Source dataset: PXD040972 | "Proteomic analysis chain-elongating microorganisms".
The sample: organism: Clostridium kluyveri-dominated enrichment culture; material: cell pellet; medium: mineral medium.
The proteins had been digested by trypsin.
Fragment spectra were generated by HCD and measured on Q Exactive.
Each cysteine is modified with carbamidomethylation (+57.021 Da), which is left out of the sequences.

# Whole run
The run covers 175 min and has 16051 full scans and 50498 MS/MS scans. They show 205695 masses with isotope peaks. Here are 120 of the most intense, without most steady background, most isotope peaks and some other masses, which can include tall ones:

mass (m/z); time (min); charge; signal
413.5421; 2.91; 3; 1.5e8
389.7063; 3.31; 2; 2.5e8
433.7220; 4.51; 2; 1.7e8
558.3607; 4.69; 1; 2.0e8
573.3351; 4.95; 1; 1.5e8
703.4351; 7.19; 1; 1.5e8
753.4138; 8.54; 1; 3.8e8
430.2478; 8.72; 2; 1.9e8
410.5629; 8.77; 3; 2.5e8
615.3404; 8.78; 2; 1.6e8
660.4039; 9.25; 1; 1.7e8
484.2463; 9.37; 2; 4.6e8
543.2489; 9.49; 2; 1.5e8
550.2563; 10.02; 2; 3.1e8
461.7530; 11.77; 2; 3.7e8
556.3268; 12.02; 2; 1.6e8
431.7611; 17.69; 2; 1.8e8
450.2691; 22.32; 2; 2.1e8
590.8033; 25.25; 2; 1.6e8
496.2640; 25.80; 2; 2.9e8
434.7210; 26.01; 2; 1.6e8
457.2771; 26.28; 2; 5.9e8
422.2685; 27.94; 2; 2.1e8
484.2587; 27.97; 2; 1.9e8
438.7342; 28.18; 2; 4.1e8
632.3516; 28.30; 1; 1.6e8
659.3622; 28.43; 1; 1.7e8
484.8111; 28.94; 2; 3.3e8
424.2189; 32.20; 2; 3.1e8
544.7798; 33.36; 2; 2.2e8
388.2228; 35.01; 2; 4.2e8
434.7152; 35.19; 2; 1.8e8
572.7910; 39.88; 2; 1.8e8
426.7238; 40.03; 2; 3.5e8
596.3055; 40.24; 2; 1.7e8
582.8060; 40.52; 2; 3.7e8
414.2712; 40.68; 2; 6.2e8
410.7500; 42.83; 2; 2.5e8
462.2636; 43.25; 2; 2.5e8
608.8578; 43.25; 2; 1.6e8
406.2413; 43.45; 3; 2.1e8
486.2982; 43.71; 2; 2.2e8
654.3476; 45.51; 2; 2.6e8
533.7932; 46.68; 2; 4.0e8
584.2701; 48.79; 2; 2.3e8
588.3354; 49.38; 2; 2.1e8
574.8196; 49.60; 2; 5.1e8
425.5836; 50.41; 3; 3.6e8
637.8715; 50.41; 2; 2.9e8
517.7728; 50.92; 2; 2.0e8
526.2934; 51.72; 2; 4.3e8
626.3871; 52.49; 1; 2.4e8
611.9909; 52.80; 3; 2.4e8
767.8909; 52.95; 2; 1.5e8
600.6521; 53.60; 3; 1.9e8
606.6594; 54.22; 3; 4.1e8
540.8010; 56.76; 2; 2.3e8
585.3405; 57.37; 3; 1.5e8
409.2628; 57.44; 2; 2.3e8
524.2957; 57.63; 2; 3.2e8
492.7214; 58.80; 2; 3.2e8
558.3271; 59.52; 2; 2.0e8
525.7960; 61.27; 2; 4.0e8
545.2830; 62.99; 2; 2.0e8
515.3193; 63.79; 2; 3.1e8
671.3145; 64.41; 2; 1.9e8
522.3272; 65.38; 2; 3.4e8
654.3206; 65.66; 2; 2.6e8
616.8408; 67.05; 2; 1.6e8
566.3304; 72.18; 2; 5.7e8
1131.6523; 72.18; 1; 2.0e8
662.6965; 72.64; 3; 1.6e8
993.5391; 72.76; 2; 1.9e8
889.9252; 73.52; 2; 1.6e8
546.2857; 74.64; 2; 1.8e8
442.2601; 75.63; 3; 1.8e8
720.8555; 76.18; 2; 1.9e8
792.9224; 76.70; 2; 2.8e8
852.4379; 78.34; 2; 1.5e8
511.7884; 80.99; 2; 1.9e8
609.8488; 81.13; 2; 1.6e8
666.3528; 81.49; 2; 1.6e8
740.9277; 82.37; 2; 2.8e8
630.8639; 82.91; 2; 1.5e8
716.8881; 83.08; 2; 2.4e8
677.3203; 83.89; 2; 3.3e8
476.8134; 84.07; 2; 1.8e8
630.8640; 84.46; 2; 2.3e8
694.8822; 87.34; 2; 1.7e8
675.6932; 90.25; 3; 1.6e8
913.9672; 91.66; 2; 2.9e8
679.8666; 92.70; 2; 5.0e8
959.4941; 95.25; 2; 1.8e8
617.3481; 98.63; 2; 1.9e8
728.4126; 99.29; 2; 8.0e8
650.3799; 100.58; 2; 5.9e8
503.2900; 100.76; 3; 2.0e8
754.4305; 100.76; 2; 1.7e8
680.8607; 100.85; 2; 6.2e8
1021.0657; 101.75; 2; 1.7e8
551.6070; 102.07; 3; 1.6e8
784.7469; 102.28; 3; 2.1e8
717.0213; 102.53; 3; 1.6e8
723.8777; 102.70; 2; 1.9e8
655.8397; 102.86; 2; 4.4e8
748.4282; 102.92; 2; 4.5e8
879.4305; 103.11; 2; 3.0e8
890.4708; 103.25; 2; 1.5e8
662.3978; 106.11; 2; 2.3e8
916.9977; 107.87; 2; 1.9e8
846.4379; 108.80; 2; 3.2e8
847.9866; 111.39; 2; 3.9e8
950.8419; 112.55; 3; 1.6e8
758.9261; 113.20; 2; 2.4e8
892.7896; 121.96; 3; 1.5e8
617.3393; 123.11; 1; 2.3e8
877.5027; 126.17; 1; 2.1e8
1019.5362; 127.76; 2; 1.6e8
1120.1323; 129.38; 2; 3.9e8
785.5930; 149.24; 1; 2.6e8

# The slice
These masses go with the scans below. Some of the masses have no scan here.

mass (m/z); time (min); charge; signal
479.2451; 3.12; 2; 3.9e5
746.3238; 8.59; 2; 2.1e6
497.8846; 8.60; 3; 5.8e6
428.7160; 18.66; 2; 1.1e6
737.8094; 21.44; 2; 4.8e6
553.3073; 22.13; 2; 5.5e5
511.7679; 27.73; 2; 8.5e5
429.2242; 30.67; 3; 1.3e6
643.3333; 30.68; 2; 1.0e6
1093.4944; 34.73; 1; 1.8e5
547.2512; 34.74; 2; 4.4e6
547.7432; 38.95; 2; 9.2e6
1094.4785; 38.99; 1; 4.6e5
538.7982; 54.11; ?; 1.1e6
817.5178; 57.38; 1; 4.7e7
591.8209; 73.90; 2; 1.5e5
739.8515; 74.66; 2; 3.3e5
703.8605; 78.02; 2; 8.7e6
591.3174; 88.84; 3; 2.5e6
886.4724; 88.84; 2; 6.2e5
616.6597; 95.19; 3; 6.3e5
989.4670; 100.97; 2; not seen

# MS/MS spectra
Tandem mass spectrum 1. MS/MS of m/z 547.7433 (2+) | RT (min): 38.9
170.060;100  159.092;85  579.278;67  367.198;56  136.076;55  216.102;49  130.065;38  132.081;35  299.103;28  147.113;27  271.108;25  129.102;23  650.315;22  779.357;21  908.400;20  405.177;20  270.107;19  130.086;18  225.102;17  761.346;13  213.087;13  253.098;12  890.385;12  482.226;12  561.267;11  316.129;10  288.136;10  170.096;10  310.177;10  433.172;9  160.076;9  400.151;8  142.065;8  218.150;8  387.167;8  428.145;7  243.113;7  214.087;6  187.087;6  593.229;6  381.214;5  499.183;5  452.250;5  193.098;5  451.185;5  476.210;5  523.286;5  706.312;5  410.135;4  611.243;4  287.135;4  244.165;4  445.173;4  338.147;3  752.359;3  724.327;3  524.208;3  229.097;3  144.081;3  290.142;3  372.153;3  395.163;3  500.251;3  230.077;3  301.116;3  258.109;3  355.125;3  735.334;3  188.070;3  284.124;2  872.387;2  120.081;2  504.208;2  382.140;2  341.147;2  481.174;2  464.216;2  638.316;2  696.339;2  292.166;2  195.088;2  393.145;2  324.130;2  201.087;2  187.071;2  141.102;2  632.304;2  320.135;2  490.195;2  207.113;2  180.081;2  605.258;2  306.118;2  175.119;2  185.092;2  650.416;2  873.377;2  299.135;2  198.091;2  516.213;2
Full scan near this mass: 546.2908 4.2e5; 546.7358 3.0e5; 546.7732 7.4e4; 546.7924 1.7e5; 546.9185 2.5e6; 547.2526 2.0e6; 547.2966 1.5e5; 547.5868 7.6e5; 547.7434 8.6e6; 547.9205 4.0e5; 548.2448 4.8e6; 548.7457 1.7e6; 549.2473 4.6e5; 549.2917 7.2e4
Possible peptides:
1) WEEAPN[+0.9840]GYK, 99%
Fragment ions: 159.092 is immonium W, 579.278 is y5, 367.198 is y3, 136.076 is immonium Y, 147.113 is y1, 129.102 is y1-H2O, 650.315 is y6, 779.357 is y7, 908.400 is y8, 270.107 is int. PN[+0.9840]G, 130.086 is y1-NH3, 761.346 is y7-H2O, 213.087 is int. PN[+0.9840], 890.385 is y8-H2O, 482.226 is y4, 316.129 is b2, 288.136 is a2, 310.177 is y2, 433.172 is int. PN[+0.9840]GY, 445.173 is b3, 290.142 is y5++, 284.124 is int. APN[+0.9840], 341.147 is int. APN[+0.9840]G, 464.216 is y4-H2O, 292.166 is y2-H2O, 201.087 is int. EA, 185.092 is int. PN[+0.9840]-CO, 516.213 is b4

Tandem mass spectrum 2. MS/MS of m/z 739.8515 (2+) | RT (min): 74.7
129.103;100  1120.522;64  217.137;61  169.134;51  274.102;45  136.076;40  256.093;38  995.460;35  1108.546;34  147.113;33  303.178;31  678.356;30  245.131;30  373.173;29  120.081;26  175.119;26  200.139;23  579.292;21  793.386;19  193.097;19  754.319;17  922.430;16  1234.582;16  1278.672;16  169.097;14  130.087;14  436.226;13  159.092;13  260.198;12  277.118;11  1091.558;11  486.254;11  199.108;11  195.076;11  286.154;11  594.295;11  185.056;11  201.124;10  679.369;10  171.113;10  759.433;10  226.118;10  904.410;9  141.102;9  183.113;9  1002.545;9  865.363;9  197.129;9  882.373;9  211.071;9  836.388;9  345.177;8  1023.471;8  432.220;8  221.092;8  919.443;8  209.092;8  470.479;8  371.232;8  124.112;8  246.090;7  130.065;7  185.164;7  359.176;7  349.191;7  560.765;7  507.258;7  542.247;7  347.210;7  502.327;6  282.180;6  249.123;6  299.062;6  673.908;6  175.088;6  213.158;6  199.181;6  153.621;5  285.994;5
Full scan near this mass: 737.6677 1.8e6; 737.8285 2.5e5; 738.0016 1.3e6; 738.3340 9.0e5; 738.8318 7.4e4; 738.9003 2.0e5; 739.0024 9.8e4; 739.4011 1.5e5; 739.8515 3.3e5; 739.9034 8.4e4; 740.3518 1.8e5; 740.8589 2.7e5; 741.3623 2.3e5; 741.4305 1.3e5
Possible peptides:
1) IMNPTEDVFEQR, 99%
Fragment ions: 1120.522 is y9, 217.137 is a2, 303.178 is y2, 678.356 is y5, 245.131 is b2, 120.081 is immonium F, 175.119 is y1, 579.292 is y4, 793.386 is y6, 922.430 is y7, 1234.582 is y10, 286.154 is y2-NH3, 904.410 is y7-H2O, 1023.471 is y8, 432.220 is y3, 359.176 is b3, 560.765 is y9++, 542.247 is int. PTEDV

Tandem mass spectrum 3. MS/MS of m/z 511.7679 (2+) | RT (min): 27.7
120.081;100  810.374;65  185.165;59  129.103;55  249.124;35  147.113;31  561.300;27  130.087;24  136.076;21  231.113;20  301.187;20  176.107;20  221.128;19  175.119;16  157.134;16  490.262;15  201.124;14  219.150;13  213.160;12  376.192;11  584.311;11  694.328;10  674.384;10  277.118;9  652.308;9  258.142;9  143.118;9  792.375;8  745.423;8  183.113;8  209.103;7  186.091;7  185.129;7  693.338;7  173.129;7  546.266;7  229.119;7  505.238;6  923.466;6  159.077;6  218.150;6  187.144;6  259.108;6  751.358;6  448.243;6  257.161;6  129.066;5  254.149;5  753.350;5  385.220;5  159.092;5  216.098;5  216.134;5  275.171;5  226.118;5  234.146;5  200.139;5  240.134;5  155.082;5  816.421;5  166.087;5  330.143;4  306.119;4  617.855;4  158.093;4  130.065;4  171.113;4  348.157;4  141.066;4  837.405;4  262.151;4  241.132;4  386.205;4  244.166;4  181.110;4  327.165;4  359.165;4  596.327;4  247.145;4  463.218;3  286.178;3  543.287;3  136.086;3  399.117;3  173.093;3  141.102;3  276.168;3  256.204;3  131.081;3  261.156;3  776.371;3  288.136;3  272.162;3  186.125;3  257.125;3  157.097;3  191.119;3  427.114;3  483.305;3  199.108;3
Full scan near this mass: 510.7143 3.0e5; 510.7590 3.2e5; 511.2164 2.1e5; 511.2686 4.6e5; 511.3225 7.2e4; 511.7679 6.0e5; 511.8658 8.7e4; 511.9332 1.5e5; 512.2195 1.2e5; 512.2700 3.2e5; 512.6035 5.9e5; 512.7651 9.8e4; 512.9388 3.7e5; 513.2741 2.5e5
Possible peptides:
1) VIGTFENSR, 99%
Fragment ions: 120.081 is immonium F, 810.374 is y7, 185.165 is a2, 175.119 is y1, 213.160 is b2, 376.192 is y3, 652.308 is y5, 792.375 is y7-H2O, 505.238 is y4, 923.466 is y8, 254.149 is int. IGT-H2O, 753.350 is y6, 158.093 is y1-NH3, 262.151 is y2, 359.165 is y3-NH3, 272.162 is int. IGT

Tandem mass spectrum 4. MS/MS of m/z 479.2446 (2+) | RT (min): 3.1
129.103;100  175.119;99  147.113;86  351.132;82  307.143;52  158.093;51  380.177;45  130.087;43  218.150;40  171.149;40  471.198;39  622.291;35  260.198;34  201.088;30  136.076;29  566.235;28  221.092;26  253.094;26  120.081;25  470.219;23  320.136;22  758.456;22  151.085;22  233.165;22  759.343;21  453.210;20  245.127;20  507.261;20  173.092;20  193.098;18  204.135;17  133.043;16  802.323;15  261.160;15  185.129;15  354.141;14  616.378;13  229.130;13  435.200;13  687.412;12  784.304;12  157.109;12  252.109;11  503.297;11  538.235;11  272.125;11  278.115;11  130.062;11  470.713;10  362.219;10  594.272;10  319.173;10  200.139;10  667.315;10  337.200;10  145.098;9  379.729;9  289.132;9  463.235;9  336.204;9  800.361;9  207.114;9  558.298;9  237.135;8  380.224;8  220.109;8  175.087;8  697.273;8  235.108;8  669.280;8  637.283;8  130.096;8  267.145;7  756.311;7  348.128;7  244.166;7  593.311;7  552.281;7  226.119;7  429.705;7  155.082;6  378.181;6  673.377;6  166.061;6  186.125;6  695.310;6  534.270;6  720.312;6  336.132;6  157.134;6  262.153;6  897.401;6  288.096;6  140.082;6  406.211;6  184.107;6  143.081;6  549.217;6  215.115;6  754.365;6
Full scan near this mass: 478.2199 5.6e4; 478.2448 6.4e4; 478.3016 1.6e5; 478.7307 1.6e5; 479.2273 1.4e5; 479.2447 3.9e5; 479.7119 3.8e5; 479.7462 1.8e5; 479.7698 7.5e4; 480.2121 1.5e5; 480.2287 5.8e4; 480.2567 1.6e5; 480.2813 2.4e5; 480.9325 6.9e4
Possible peptides:
1) VVHN[+0.9840]TVCK, 99%
Fragment ions: 129.103 is y1-H2O, 147.113 is y1, 307.143 is y2, 380.177 is y6++, 130.087 is y1-NH3, 171.149 is a2, 622.291 is y5, 759.343 is y6, 453.210 is int. VHN[+0.9840]T, 245.127 is y4-H2O++, 507.261 is y4, 133.043 is immonium C(cam), 354.141 is int. HN[+0.9840]T, 289.132 is y2-H2O, 336.204 is b3, 552.281 is b5, 226.119 is b4++, 534.270 is b5-H2O, 336.132 is int. HN[+0.9840]T-H2O, 406.211 is y3

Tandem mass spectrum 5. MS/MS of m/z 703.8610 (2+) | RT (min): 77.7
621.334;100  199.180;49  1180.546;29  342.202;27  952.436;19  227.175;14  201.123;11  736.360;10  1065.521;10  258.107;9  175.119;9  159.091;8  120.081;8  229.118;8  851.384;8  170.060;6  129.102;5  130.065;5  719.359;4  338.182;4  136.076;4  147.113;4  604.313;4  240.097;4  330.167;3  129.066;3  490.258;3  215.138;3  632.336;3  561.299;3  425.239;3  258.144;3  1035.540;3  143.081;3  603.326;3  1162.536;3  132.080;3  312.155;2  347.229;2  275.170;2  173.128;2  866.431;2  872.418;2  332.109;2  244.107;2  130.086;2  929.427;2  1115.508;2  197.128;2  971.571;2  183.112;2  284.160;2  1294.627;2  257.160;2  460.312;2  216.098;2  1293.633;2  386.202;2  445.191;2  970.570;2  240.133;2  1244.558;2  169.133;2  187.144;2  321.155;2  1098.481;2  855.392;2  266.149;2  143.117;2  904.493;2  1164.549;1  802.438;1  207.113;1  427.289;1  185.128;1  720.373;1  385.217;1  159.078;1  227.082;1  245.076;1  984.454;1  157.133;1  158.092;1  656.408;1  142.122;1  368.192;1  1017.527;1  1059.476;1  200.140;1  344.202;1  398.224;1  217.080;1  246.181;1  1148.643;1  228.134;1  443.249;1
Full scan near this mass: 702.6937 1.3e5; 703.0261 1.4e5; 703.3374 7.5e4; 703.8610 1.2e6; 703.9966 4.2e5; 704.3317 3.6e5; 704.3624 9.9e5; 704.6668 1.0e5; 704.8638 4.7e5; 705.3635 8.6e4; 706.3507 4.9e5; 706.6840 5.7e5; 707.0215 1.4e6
Possible peptides:
1) IIDLTDDPSVYR, 99%
Fragment ions: 621.334 is y5, 199.180 is a2, 1180.546 is y10, 342.202 is b3, 952.436 is y8, 227.175 is b2, 201.123 is int. ID-CO, 736.360 is y6, 1065.521 is y9, 175.119 is y1, 229.118 is int. ID, 851.384 is y7, 338.182 is y2, 136.076 is immonium Y, 604.313 is y5-NH3, 330.167 is int. DLT, 215.138 is int. LT, 603.326 is y5-H2O, 1162.536 is y10-H2O, 312.155 is int. DLT-H2O, 332.109 is int. TDD, 197.128 is int. LT-H2O, 284.160 is int. PSV, 1294.627 is y11 isotope, 1293.633 is y11, 445.191 is int. DLTD, 187.144 is int. LT-CO, 321.155 is y2-NH3, 266.149 is int. PSV-H2O, 158.092 is y1-NH3, 217.080 is int. TD, 443.249 is int. IDLT

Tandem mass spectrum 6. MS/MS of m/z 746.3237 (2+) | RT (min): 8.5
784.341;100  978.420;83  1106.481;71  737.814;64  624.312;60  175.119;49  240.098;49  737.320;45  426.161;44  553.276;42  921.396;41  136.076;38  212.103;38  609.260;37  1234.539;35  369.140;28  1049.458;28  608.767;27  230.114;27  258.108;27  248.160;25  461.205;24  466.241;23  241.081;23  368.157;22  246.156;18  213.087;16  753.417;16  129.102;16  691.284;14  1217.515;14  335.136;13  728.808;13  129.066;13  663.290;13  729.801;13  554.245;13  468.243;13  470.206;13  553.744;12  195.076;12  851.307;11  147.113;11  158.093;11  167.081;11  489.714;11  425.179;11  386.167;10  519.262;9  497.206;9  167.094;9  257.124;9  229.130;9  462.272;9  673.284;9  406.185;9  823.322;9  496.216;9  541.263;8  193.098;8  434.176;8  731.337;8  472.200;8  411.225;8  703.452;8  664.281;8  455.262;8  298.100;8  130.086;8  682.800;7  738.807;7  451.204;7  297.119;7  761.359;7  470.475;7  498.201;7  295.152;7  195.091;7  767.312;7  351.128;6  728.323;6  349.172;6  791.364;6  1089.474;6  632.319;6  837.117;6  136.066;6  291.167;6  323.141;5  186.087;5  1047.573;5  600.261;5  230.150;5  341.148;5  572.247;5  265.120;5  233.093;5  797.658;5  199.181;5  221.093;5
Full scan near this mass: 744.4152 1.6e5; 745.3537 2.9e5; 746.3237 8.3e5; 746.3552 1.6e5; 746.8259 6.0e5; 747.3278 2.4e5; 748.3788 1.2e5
Possible peptides:
1) QEQGAGHCASGYAR, 99%
Fragment ions: 784.341 is y7, 978.420 is y9, 1106.481 is y11, 737.814 is p-NH3++, 624.312 is y6, 175.119 is y1, 240.098 is b2-H2O, 737.320 is p-H2O++, 426.161 is b4-NH3, 553.276 is y5, 921.396 is y8, 136.076 is immonium Y, 609.260 is y12-NH3++, 1234.539 is y12, 369.140 is b3-NH3, 1049.458 is y10, 608.767 is y12-H2O++, 230.114 is a2, 258.108 is b2, 461.205 is y8++, 466.241 is y4, 241.081 is b2-NH3, 368.157 is b3-H2O, 246.156 is y2, 691.284 is b7-NH3, 1217.515 is y12-NH3, 129.066 is int. GA, 554.245 is y11++ isotope, 553.744 is y11++, 851.307 is b8-NH3, 158.093 is y1-NH3, 489.714 is y9++, 425.179 is b4-H2O, 386.167 is b3, 257.124 is int. QGA, 229.130 is y2-NH3, 673.284 is y13-H2O++, 496.216 is b5-H2O, 193.098 is int. GY-CO, 298.100 is int. HC, 767.312 is y7-NH3, 186.087 is int. QG, 221.093 is int. GY

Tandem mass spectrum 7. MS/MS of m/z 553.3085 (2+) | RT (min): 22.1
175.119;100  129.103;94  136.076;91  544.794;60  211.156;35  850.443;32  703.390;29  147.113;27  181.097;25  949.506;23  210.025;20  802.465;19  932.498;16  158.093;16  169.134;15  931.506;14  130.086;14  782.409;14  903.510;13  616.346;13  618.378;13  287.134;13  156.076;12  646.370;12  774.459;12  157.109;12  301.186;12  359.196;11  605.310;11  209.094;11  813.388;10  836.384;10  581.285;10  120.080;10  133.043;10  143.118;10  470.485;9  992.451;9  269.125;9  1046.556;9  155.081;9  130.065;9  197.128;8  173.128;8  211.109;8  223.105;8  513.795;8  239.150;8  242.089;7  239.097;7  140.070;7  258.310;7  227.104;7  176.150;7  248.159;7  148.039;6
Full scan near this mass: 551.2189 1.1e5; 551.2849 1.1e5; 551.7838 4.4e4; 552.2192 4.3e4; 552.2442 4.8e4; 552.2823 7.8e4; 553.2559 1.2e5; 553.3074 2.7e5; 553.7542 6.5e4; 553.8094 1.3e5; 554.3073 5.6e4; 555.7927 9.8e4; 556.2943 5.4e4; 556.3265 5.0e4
Possible peptides:
1) RVAYGVGVER, 99%
Fragment ions: 175.119 is y1, 136.076 is immonium Y, 544.794 is p-NH3++, 850.443 is y8, 703.390 is b7, 949.506 is y9, 802.465 is b8, 932.498 is y9-NH3, 158.093 is y1-NH3, 931.506 is b9, 903.510 is a9, 616.346 is y6, 618.378 is a6, 287.134 is y2-NH3, 646.370 is b6, 157.109 is y1-H2O, 239.150 is b2-NH3

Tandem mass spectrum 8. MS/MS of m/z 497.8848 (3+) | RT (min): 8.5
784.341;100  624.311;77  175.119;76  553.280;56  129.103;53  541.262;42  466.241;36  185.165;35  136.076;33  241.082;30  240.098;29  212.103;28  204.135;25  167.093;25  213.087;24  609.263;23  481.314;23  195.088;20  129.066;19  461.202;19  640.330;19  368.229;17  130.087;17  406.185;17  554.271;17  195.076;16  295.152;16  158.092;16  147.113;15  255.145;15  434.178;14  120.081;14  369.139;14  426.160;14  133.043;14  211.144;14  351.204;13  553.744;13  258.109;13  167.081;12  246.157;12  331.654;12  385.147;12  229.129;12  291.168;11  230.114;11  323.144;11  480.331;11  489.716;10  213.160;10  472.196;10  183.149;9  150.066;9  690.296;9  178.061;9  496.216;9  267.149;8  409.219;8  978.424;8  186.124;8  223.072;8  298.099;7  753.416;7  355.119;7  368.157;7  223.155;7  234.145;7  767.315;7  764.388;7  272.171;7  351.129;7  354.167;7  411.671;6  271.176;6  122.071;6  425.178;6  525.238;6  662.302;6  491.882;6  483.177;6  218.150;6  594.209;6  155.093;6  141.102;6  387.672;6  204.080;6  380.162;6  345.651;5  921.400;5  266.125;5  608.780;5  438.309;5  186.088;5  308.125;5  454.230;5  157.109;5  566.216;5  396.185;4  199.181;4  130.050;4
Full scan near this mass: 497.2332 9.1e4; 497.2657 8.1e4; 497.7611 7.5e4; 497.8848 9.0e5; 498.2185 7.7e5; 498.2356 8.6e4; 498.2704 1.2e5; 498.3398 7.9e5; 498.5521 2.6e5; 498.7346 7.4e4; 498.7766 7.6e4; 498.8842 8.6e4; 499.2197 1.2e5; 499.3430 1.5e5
The same neutral mass as scan 6, at another charge and at about the same time. Recurring here: scan 6's y5, y6, y7, y8, y8++, y9, y9++ and y11++.
Possible peptides:
1) QEQGAGHCASGYAR, 99%
Fragment ions: 784.341 is y7, 624.311 is y6, 175.119 is y1, 553.280 is y5, 466.241 is y4, 136.076 is immonium Y, 241.082 is b2-NH3, 240.098 is b2-H2O, 167.093 is int. GH-CO, 609.263 is y12-NH3++, 195.088 is int. GH, 129.066 is int. GA, 461.202 is y8++, 158.092 is y1-NH3, 369.139 is b3-NH3, 426.160 is b4-NH3, 133.043 is immonium C(cam), 553.744 is y11++, 258.109 is b2, 246.157 is y2, 229.129 is y2-NH3, 230.114 is a2, 323.144 is int. GAGH, 489.716 is y9++, 690.296 is b7-H2O, 496.216 is b5-H2O, 409.219 is y3, 978.424 is y9, 298.099 is int. HC, 355.119 is int. GHC, 368.157 is b3-H2O, 767.315 is y7-NH3, 425.178 is b4-H2O, 525.238 is y10++, 491.882 is p-H2O+++, 345.651 is b7-H2O++, 921.400 is y8, 266.125 is int. AGH, 186.088 is int. QG, 308.125 is int. SGY, 157.109 is y1-H2O

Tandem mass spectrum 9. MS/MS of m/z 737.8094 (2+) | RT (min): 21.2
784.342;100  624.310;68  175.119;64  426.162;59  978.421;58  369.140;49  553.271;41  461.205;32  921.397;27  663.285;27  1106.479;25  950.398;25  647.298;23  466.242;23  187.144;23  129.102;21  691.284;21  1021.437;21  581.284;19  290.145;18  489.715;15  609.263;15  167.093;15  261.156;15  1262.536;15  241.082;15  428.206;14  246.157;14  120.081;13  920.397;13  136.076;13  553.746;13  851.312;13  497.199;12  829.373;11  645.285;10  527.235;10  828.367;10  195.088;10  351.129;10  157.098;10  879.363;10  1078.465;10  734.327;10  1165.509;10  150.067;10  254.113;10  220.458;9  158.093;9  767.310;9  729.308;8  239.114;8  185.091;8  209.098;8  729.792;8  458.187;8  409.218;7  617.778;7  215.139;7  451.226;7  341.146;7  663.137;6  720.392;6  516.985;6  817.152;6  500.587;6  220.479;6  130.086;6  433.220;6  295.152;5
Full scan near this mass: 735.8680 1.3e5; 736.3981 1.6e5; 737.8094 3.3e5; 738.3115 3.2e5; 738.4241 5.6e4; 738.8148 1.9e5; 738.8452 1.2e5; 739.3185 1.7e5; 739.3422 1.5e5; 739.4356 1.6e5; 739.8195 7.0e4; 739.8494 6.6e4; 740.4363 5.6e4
Compared with scan 8, the neutral mass is about 17.03 Da lighter. Recurring here: scan 8's y5, y6, y7, y8, y8++, y9, y9++ and y11++. Shifted by that mass: that scan's b2 to 241.082.
Possible peptides:
1) [-17.0265]-QEQGAGHCASGYAR, 99%
Fragment ions: 784.342 is y7, 624.310 is y6, 175.119 is y1, 426.162 is b4, 978.421 is y9, 369.140 is b3, 553.271 is y5, 461.205 is y8++, 921.397 is y8, 663.285 is a7, 1106.479 is y11, 466.242 is y4, 691.284 is b7, 489.715 is y9++, 609.263 is y12-NH3++, 167.093 is int. GH-CO, 241.082 is b2, 246.157 is y2, 136.076 is immonium Y, 553.746 is y11++, 851.312 is b8, 497.199 is b5, 195.088 is int. GH, 351.129 is b3-H2O, 158.093 is y1-NH3, 767.310 is y7-NH3, 729.308 is p-NH3++, 409.218 is y3, 617.778 is y12++, 341.146 is a3

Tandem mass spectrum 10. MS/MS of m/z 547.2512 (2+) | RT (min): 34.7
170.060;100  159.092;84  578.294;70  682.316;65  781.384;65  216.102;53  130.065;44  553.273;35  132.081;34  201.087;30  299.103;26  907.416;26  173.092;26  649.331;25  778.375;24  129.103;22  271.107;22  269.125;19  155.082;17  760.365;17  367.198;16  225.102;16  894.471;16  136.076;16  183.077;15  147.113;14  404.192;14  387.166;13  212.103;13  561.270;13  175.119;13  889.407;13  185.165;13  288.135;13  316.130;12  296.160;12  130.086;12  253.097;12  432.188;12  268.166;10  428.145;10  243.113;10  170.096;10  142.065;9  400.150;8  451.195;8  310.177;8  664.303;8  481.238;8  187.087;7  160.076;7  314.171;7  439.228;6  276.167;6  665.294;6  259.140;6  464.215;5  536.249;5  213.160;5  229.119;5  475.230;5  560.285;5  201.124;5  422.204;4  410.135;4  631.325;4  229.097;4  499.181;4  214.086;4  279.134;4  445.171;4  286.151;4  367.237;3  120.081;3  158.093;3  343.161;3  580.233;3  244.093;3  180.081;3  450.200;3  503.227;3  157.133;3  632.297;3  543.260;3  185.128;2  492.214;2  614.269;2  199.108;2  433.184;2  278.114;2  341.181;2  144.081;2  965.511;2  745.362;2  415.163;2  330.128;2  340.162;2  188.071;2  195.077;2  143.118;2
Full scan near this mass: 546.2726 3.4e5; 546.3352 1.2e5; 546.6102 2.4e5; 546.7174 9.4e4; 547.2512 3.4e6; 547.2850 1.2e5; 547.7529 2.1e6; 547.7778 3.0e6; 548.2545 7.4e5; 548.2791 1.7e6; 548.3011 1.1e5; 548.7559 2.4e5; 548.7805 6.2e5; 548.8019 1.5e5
Compared with scan 1, the neutral mass is about 0.98 Da lighter. Recurring here: that scan's b2, b3, y1, y2 and y3. Shifted by that mass: scan 1's y4 to 481.238, y5 to 578.294, y6 to 649.331, y7 to 778.375, y8 to 907.416.
Possible peptides:
1) WEEAPNGYK, 99%
Fragment ions: 159.092 is immonium W, 578.294 is y5, 907.416 is y8, 649.331 is y6, 778.375 is y7, 129.103 is y1-H2O, 269.125 is int. PNG, 760.365 is y7-H2O, 367.198 is y3, 136.076 is immonium Y, 147.113 is y1, 561.270 is y5-NH3, 889.407 is y8-H2O, 288.135 is a2, 316.130 is b2, 130.086 is y1-NH3, 432.188 is int. PNGY, 310.177 is y2, 481.238 is y4, 464.215 is y4-NH3, 445.171 is b3, 330.128 is int. EEA, 340.162 is int. APNG

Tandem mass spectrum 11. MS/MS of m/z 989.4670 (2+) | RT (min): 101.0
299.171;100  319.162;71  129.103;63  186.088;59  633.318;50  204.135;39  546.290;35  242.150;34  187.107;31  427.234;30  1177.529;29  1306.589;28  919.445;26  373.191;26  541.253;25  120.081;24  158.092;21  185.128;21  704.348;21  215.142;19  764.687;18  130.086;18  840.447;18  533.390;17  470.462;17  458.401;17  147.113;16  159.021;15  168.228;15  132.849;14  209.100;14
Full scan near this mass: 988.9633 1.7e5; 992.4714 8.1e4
Possible peptides:
1) NALQMLEEETNASGGIN[+0.9840]GK with an M+1 precursor, 65%
Fragment ions: 299.171 is b3, 319.162 is y3, 129.103 is y1-H2O, 186.088 is b2, 633.318 is y7, 204.135 is y2, 546.290 is y6, 242.150 is int. LQ, 187.107 is y2-NH3, 427.234 is b4, 1177.529 is y12, 1306.589 is y13, 919.445 is y10, 373.191 is int. LQM, 541.253 is b5-NH3, 158.092 is a2, 185.128 is int. AL, 704.348 is y8, 130.086 is y1-NH3, 147.113 is y1

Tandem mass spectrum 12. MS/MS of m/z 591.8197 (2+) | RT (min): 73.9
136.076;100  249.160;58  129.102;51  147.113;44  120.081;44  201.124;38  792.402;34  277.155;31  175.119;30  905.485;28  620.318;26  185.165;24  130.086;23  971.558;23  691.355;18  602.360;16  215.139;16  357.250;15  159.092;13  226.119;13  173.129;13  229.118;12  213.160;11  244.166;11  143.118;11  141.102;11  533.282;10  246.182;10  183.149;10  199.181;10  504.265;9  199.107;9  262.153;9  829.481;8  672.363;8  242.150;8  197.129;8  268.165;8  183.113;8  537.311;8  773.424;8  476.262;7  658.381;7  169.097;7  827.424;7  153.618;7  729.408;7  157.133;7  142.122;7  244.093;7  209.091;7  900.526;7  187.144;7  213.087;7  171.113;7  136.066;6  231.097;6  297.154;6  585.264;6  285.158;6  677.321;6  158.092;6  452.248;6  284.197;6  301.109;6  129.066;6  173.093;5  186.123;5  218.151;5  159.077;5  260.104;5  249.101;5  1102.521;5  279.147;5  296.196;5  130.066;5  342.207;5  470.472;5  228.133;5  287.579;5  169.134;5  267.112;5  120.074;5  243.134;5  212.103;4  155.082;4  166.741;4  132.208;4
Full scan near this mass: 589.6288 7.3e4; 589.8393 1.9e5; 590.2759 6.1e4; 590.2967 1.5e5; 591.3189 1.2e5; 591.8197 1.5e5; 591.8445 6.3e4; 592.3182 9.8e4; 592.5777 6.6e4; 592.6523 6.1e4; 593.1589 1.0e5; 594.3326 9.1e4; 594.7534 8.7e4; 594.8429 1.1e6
Possible peptides:
1) LYLTASGGPFR with an M+1 precursor, 99%
Fragment ions: 136.076 is immonium Y, 249.160 is a2, 120.081 is immonium F, 792.402 is y8, 277.155 is b2, 175.119 is y1, 905.485 is y9, 620.318 is y6, 691.355 is y7, 533.282 is y5, 476.262 is y4, 158.092 is y1-NH3, 212.103 is int. GGP

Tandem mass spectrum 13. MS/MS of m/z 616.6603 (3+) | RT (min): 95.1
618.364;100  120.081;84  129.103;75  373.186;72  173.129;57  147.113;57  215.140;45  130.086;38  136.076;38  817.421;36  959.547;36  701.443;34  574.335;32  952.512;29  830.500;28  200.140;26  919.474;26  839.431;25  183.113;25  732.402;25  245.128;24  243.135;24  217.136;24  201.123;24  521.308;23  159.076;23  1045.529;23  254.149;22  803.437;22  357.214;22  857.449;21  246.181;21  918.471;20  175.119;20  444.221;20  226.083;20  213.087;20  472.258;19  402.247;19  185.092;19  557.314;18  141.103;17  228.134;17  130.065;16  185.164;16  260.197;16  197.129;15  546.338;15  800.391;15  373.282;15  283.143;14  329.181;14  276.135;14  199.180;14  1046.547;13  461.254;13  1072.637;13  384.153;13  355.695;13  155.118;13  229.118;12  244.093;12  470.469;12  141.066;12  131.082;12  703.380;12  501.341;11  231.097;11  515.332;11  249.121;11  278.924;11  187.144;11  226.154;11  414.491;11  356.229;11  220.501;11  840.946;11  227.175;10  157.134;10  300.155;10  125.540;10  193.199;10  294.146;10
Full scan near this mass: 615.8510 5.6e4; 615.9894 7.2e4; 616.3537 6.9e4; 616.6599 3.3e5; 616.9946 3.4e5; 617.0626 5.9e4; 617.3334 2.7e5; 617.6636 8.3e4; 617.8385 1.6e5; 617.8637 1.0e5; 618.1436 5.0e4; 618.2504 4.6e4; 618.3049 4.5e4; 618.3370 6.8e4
Possible peptides:
1) KAFNIENIDANPFQVK, 99%
Fragment ions: 618.364 is y5, 120.081 is immonium F, 129.103 is y1-H2O, 373.186 is int. PFQ, 147.113 is y1, 130.086 is y1-NH3, 817.421 is b7, 574.335 is b5, 200.140 is b2, 183.113 is b2-NH3, 732.402 is y6, 521.308 is y4, 1045.529 is b9, 803.437 is y7, 357.214 is y3-NH3, 246.181 is y2, 918.471 is y8, 444.221 is b4-NH3, 472.258 is int. PFQV, 557.314 is b5-NH3, 546.338 is a5, 800.391 is b7-NH3, 461.254 is b4, 703.380 is b6, 356.229 is y3-H2O, 300.155 is int. IDA

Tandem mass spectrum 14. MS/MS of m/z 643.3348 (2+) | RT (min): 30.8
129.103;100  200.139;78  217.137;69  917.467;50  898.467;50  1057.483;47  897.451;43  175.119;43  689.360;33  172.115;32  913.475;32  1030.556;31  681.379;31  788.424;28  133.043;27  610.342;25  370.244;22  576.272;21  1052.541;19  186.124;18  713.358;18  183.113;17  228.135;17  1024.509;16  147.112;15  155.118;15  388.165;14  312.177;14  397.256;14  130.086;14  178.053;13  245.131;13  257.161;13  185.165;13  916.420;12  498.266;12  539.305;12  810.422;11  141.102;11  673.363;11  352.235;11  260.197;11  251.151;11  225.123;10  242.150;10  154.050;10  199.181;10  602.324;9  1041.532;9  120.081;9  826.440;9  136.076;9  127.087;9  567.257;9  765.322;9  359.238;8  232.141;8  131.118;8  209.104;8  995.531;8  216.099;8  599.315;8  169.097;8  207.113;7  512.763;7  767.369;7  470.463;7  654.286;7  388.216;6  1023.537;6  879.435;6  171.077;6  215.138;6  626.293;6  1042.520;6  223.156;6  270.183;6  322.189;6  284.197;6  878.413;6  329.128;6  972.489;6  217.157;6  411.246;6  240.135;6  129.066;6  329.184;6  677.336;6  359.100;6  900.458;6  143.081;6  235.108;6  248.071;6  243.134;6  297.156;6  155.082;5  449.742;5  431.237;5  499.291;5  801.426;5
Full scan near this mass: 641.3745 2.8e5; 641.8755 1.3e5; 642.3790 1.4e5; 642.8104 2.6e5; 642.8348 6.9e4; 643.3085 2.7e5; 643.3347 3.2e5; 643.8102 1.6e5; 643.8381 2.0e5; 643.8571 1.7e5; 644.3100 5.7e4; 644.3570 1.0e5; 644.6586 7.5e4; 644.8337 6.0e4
Possible peptides:
1) MLQSINSDHIK, 99%
Fragment ions: 129.103 is y1-H2O, 217.137 is a2, 913.475 is y8, 713.358 is y6, 1024.509 is y9-NH3, 147.112 is y1, 397.256 is y3, 130.086 is y1-NH3, 245.131 is b2, 260.197 is y2, 1041.532 is y9, 826.440 is y7, 599.315 is y5
Looks chimeric with: NLCSEAAQVHR, charge 2, m/z 642.81; its peaks: 175.119 is y1, 228.135 is b2, 312.177 is y2, 388.165 is b3, 411.246 is y3, 539.305 is y4, 610.342 is y5, 681.379 is y6, 810.422 is y7, 897.451 is y8, 1057.483 is y9

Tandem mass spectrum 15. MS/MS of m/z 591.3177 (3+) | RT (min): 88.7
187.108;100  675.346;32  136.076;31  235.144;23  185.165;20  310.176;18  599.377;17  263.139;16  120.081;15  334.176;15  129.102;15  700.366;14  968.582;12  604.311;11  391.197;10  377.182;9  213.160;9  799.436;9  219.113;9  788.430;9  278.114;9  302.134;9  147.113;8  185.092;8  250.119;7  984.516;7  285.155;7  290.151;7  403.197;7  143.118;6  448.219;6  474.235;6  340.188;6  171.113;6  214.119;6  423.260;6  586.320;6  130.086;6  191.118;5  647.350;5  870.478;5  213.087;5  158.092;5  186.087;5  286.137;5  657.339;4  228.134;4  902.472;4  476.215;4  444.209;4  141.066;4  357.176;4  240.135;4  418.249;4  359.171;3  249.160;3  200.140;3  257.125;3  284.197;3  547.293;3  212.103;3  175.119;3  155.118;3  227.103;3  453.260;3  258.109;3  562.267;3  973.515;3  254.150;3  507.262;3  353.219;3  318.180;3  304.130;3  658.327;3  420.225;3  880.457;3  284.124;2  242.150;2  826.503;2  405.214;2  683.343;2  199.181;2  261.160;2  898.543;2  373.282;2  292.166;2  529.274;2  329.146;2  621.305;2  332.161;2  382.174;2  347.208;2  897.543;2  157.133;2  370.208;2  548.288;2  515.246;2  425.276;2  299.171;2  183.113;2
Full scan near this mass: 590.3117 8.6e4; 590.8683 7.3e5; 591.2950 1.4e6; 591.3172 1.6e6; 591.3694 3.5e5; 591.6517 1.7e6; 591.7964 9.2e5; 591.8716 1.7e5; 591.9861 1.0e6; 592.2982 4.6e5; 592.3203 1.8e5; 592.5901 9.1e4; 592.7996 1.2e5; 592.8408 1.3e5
Possible peptides:
1) KAFAEGAINAVNYIYK, 99%
Fragment ions: 675.346 is b7, 136.076 is immonium Y, 310.176 is y2, 120.081 is immonium F, 129.102 is y1-H2O, 700.366 is y5, 604.311 is b6, 391.197 is int. NYI, 377.182 is int. VNY, 799.436 is y6, 788.430 is b8, 147.113 is y1, 984.516 is y8, 285.155 is y4-NH3++, 290.151 is int. AFA, 448.219 is int. AVNY, 423.260 is y3, 586.320 is y4, 130.086 is y1-NH3, 647.350 is a7, 870.478 is y7, 657.339 is b7-H2O, 902.472 is b9, 418.249 is b4, 200.140 is b2, 547.293 is b5, 258.109 is int. AEG, 973.515 is b10, 658.327 is b7-NH3, 242.150 is int. GAI, 683.343 is y5-NH3, 292.166 is y2-H2O, 529.274 is b5-H2O, 329.146 is int. AEGA, 347.208 is b3, 370.208 is int. AINA, 299.171 is int. AIN, 183.113 is b2-NH3

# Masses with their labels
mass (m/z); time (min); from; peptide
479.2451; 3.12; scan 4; VVHN[+0.9840]TVCK
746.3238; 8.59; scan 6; QEQGAGHCASGYAR
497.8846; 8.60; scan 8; QEQGAGHCASGYAR
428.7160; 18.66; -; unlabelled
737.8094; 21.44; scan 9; [-17.0265]-QEQGAGHCASGYAR
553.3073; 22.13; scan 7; RVAYGVGVER
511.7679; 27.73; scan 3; VIGTFENSR
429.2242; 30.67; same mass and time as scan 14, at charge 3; MLQSINSDHIK
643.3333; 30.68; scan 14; MLQSINSDHIK
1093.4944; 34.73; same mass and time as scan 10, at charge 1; WEEAPNGYK
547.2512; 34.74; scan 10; WEEAPNGYK
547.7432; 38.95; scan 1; WEEAPN[+0.9840]GYK
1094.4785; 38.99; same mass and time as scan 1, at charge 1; WEEAPN[+0.9840]GYK
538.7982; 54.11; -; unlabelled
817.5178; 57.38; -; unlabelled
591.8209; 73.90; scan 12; LYLTASGGPFR with an M+1 precursor
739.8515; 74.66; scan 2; IMNPTEDVFEQR
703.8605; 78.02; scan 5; IIDLTDDPSVYR
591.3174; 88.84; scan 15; KAFAEGAINAVNYIYK
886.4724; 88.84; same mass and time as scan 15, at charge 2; KAFAEGAINAVNYIYK
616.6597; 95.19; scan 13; KAFNIENIDANPFQVK
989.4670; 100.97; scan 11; NALQMLEEETNASGGIN[+0.9840]GK with an M+1 precursor (uncertain)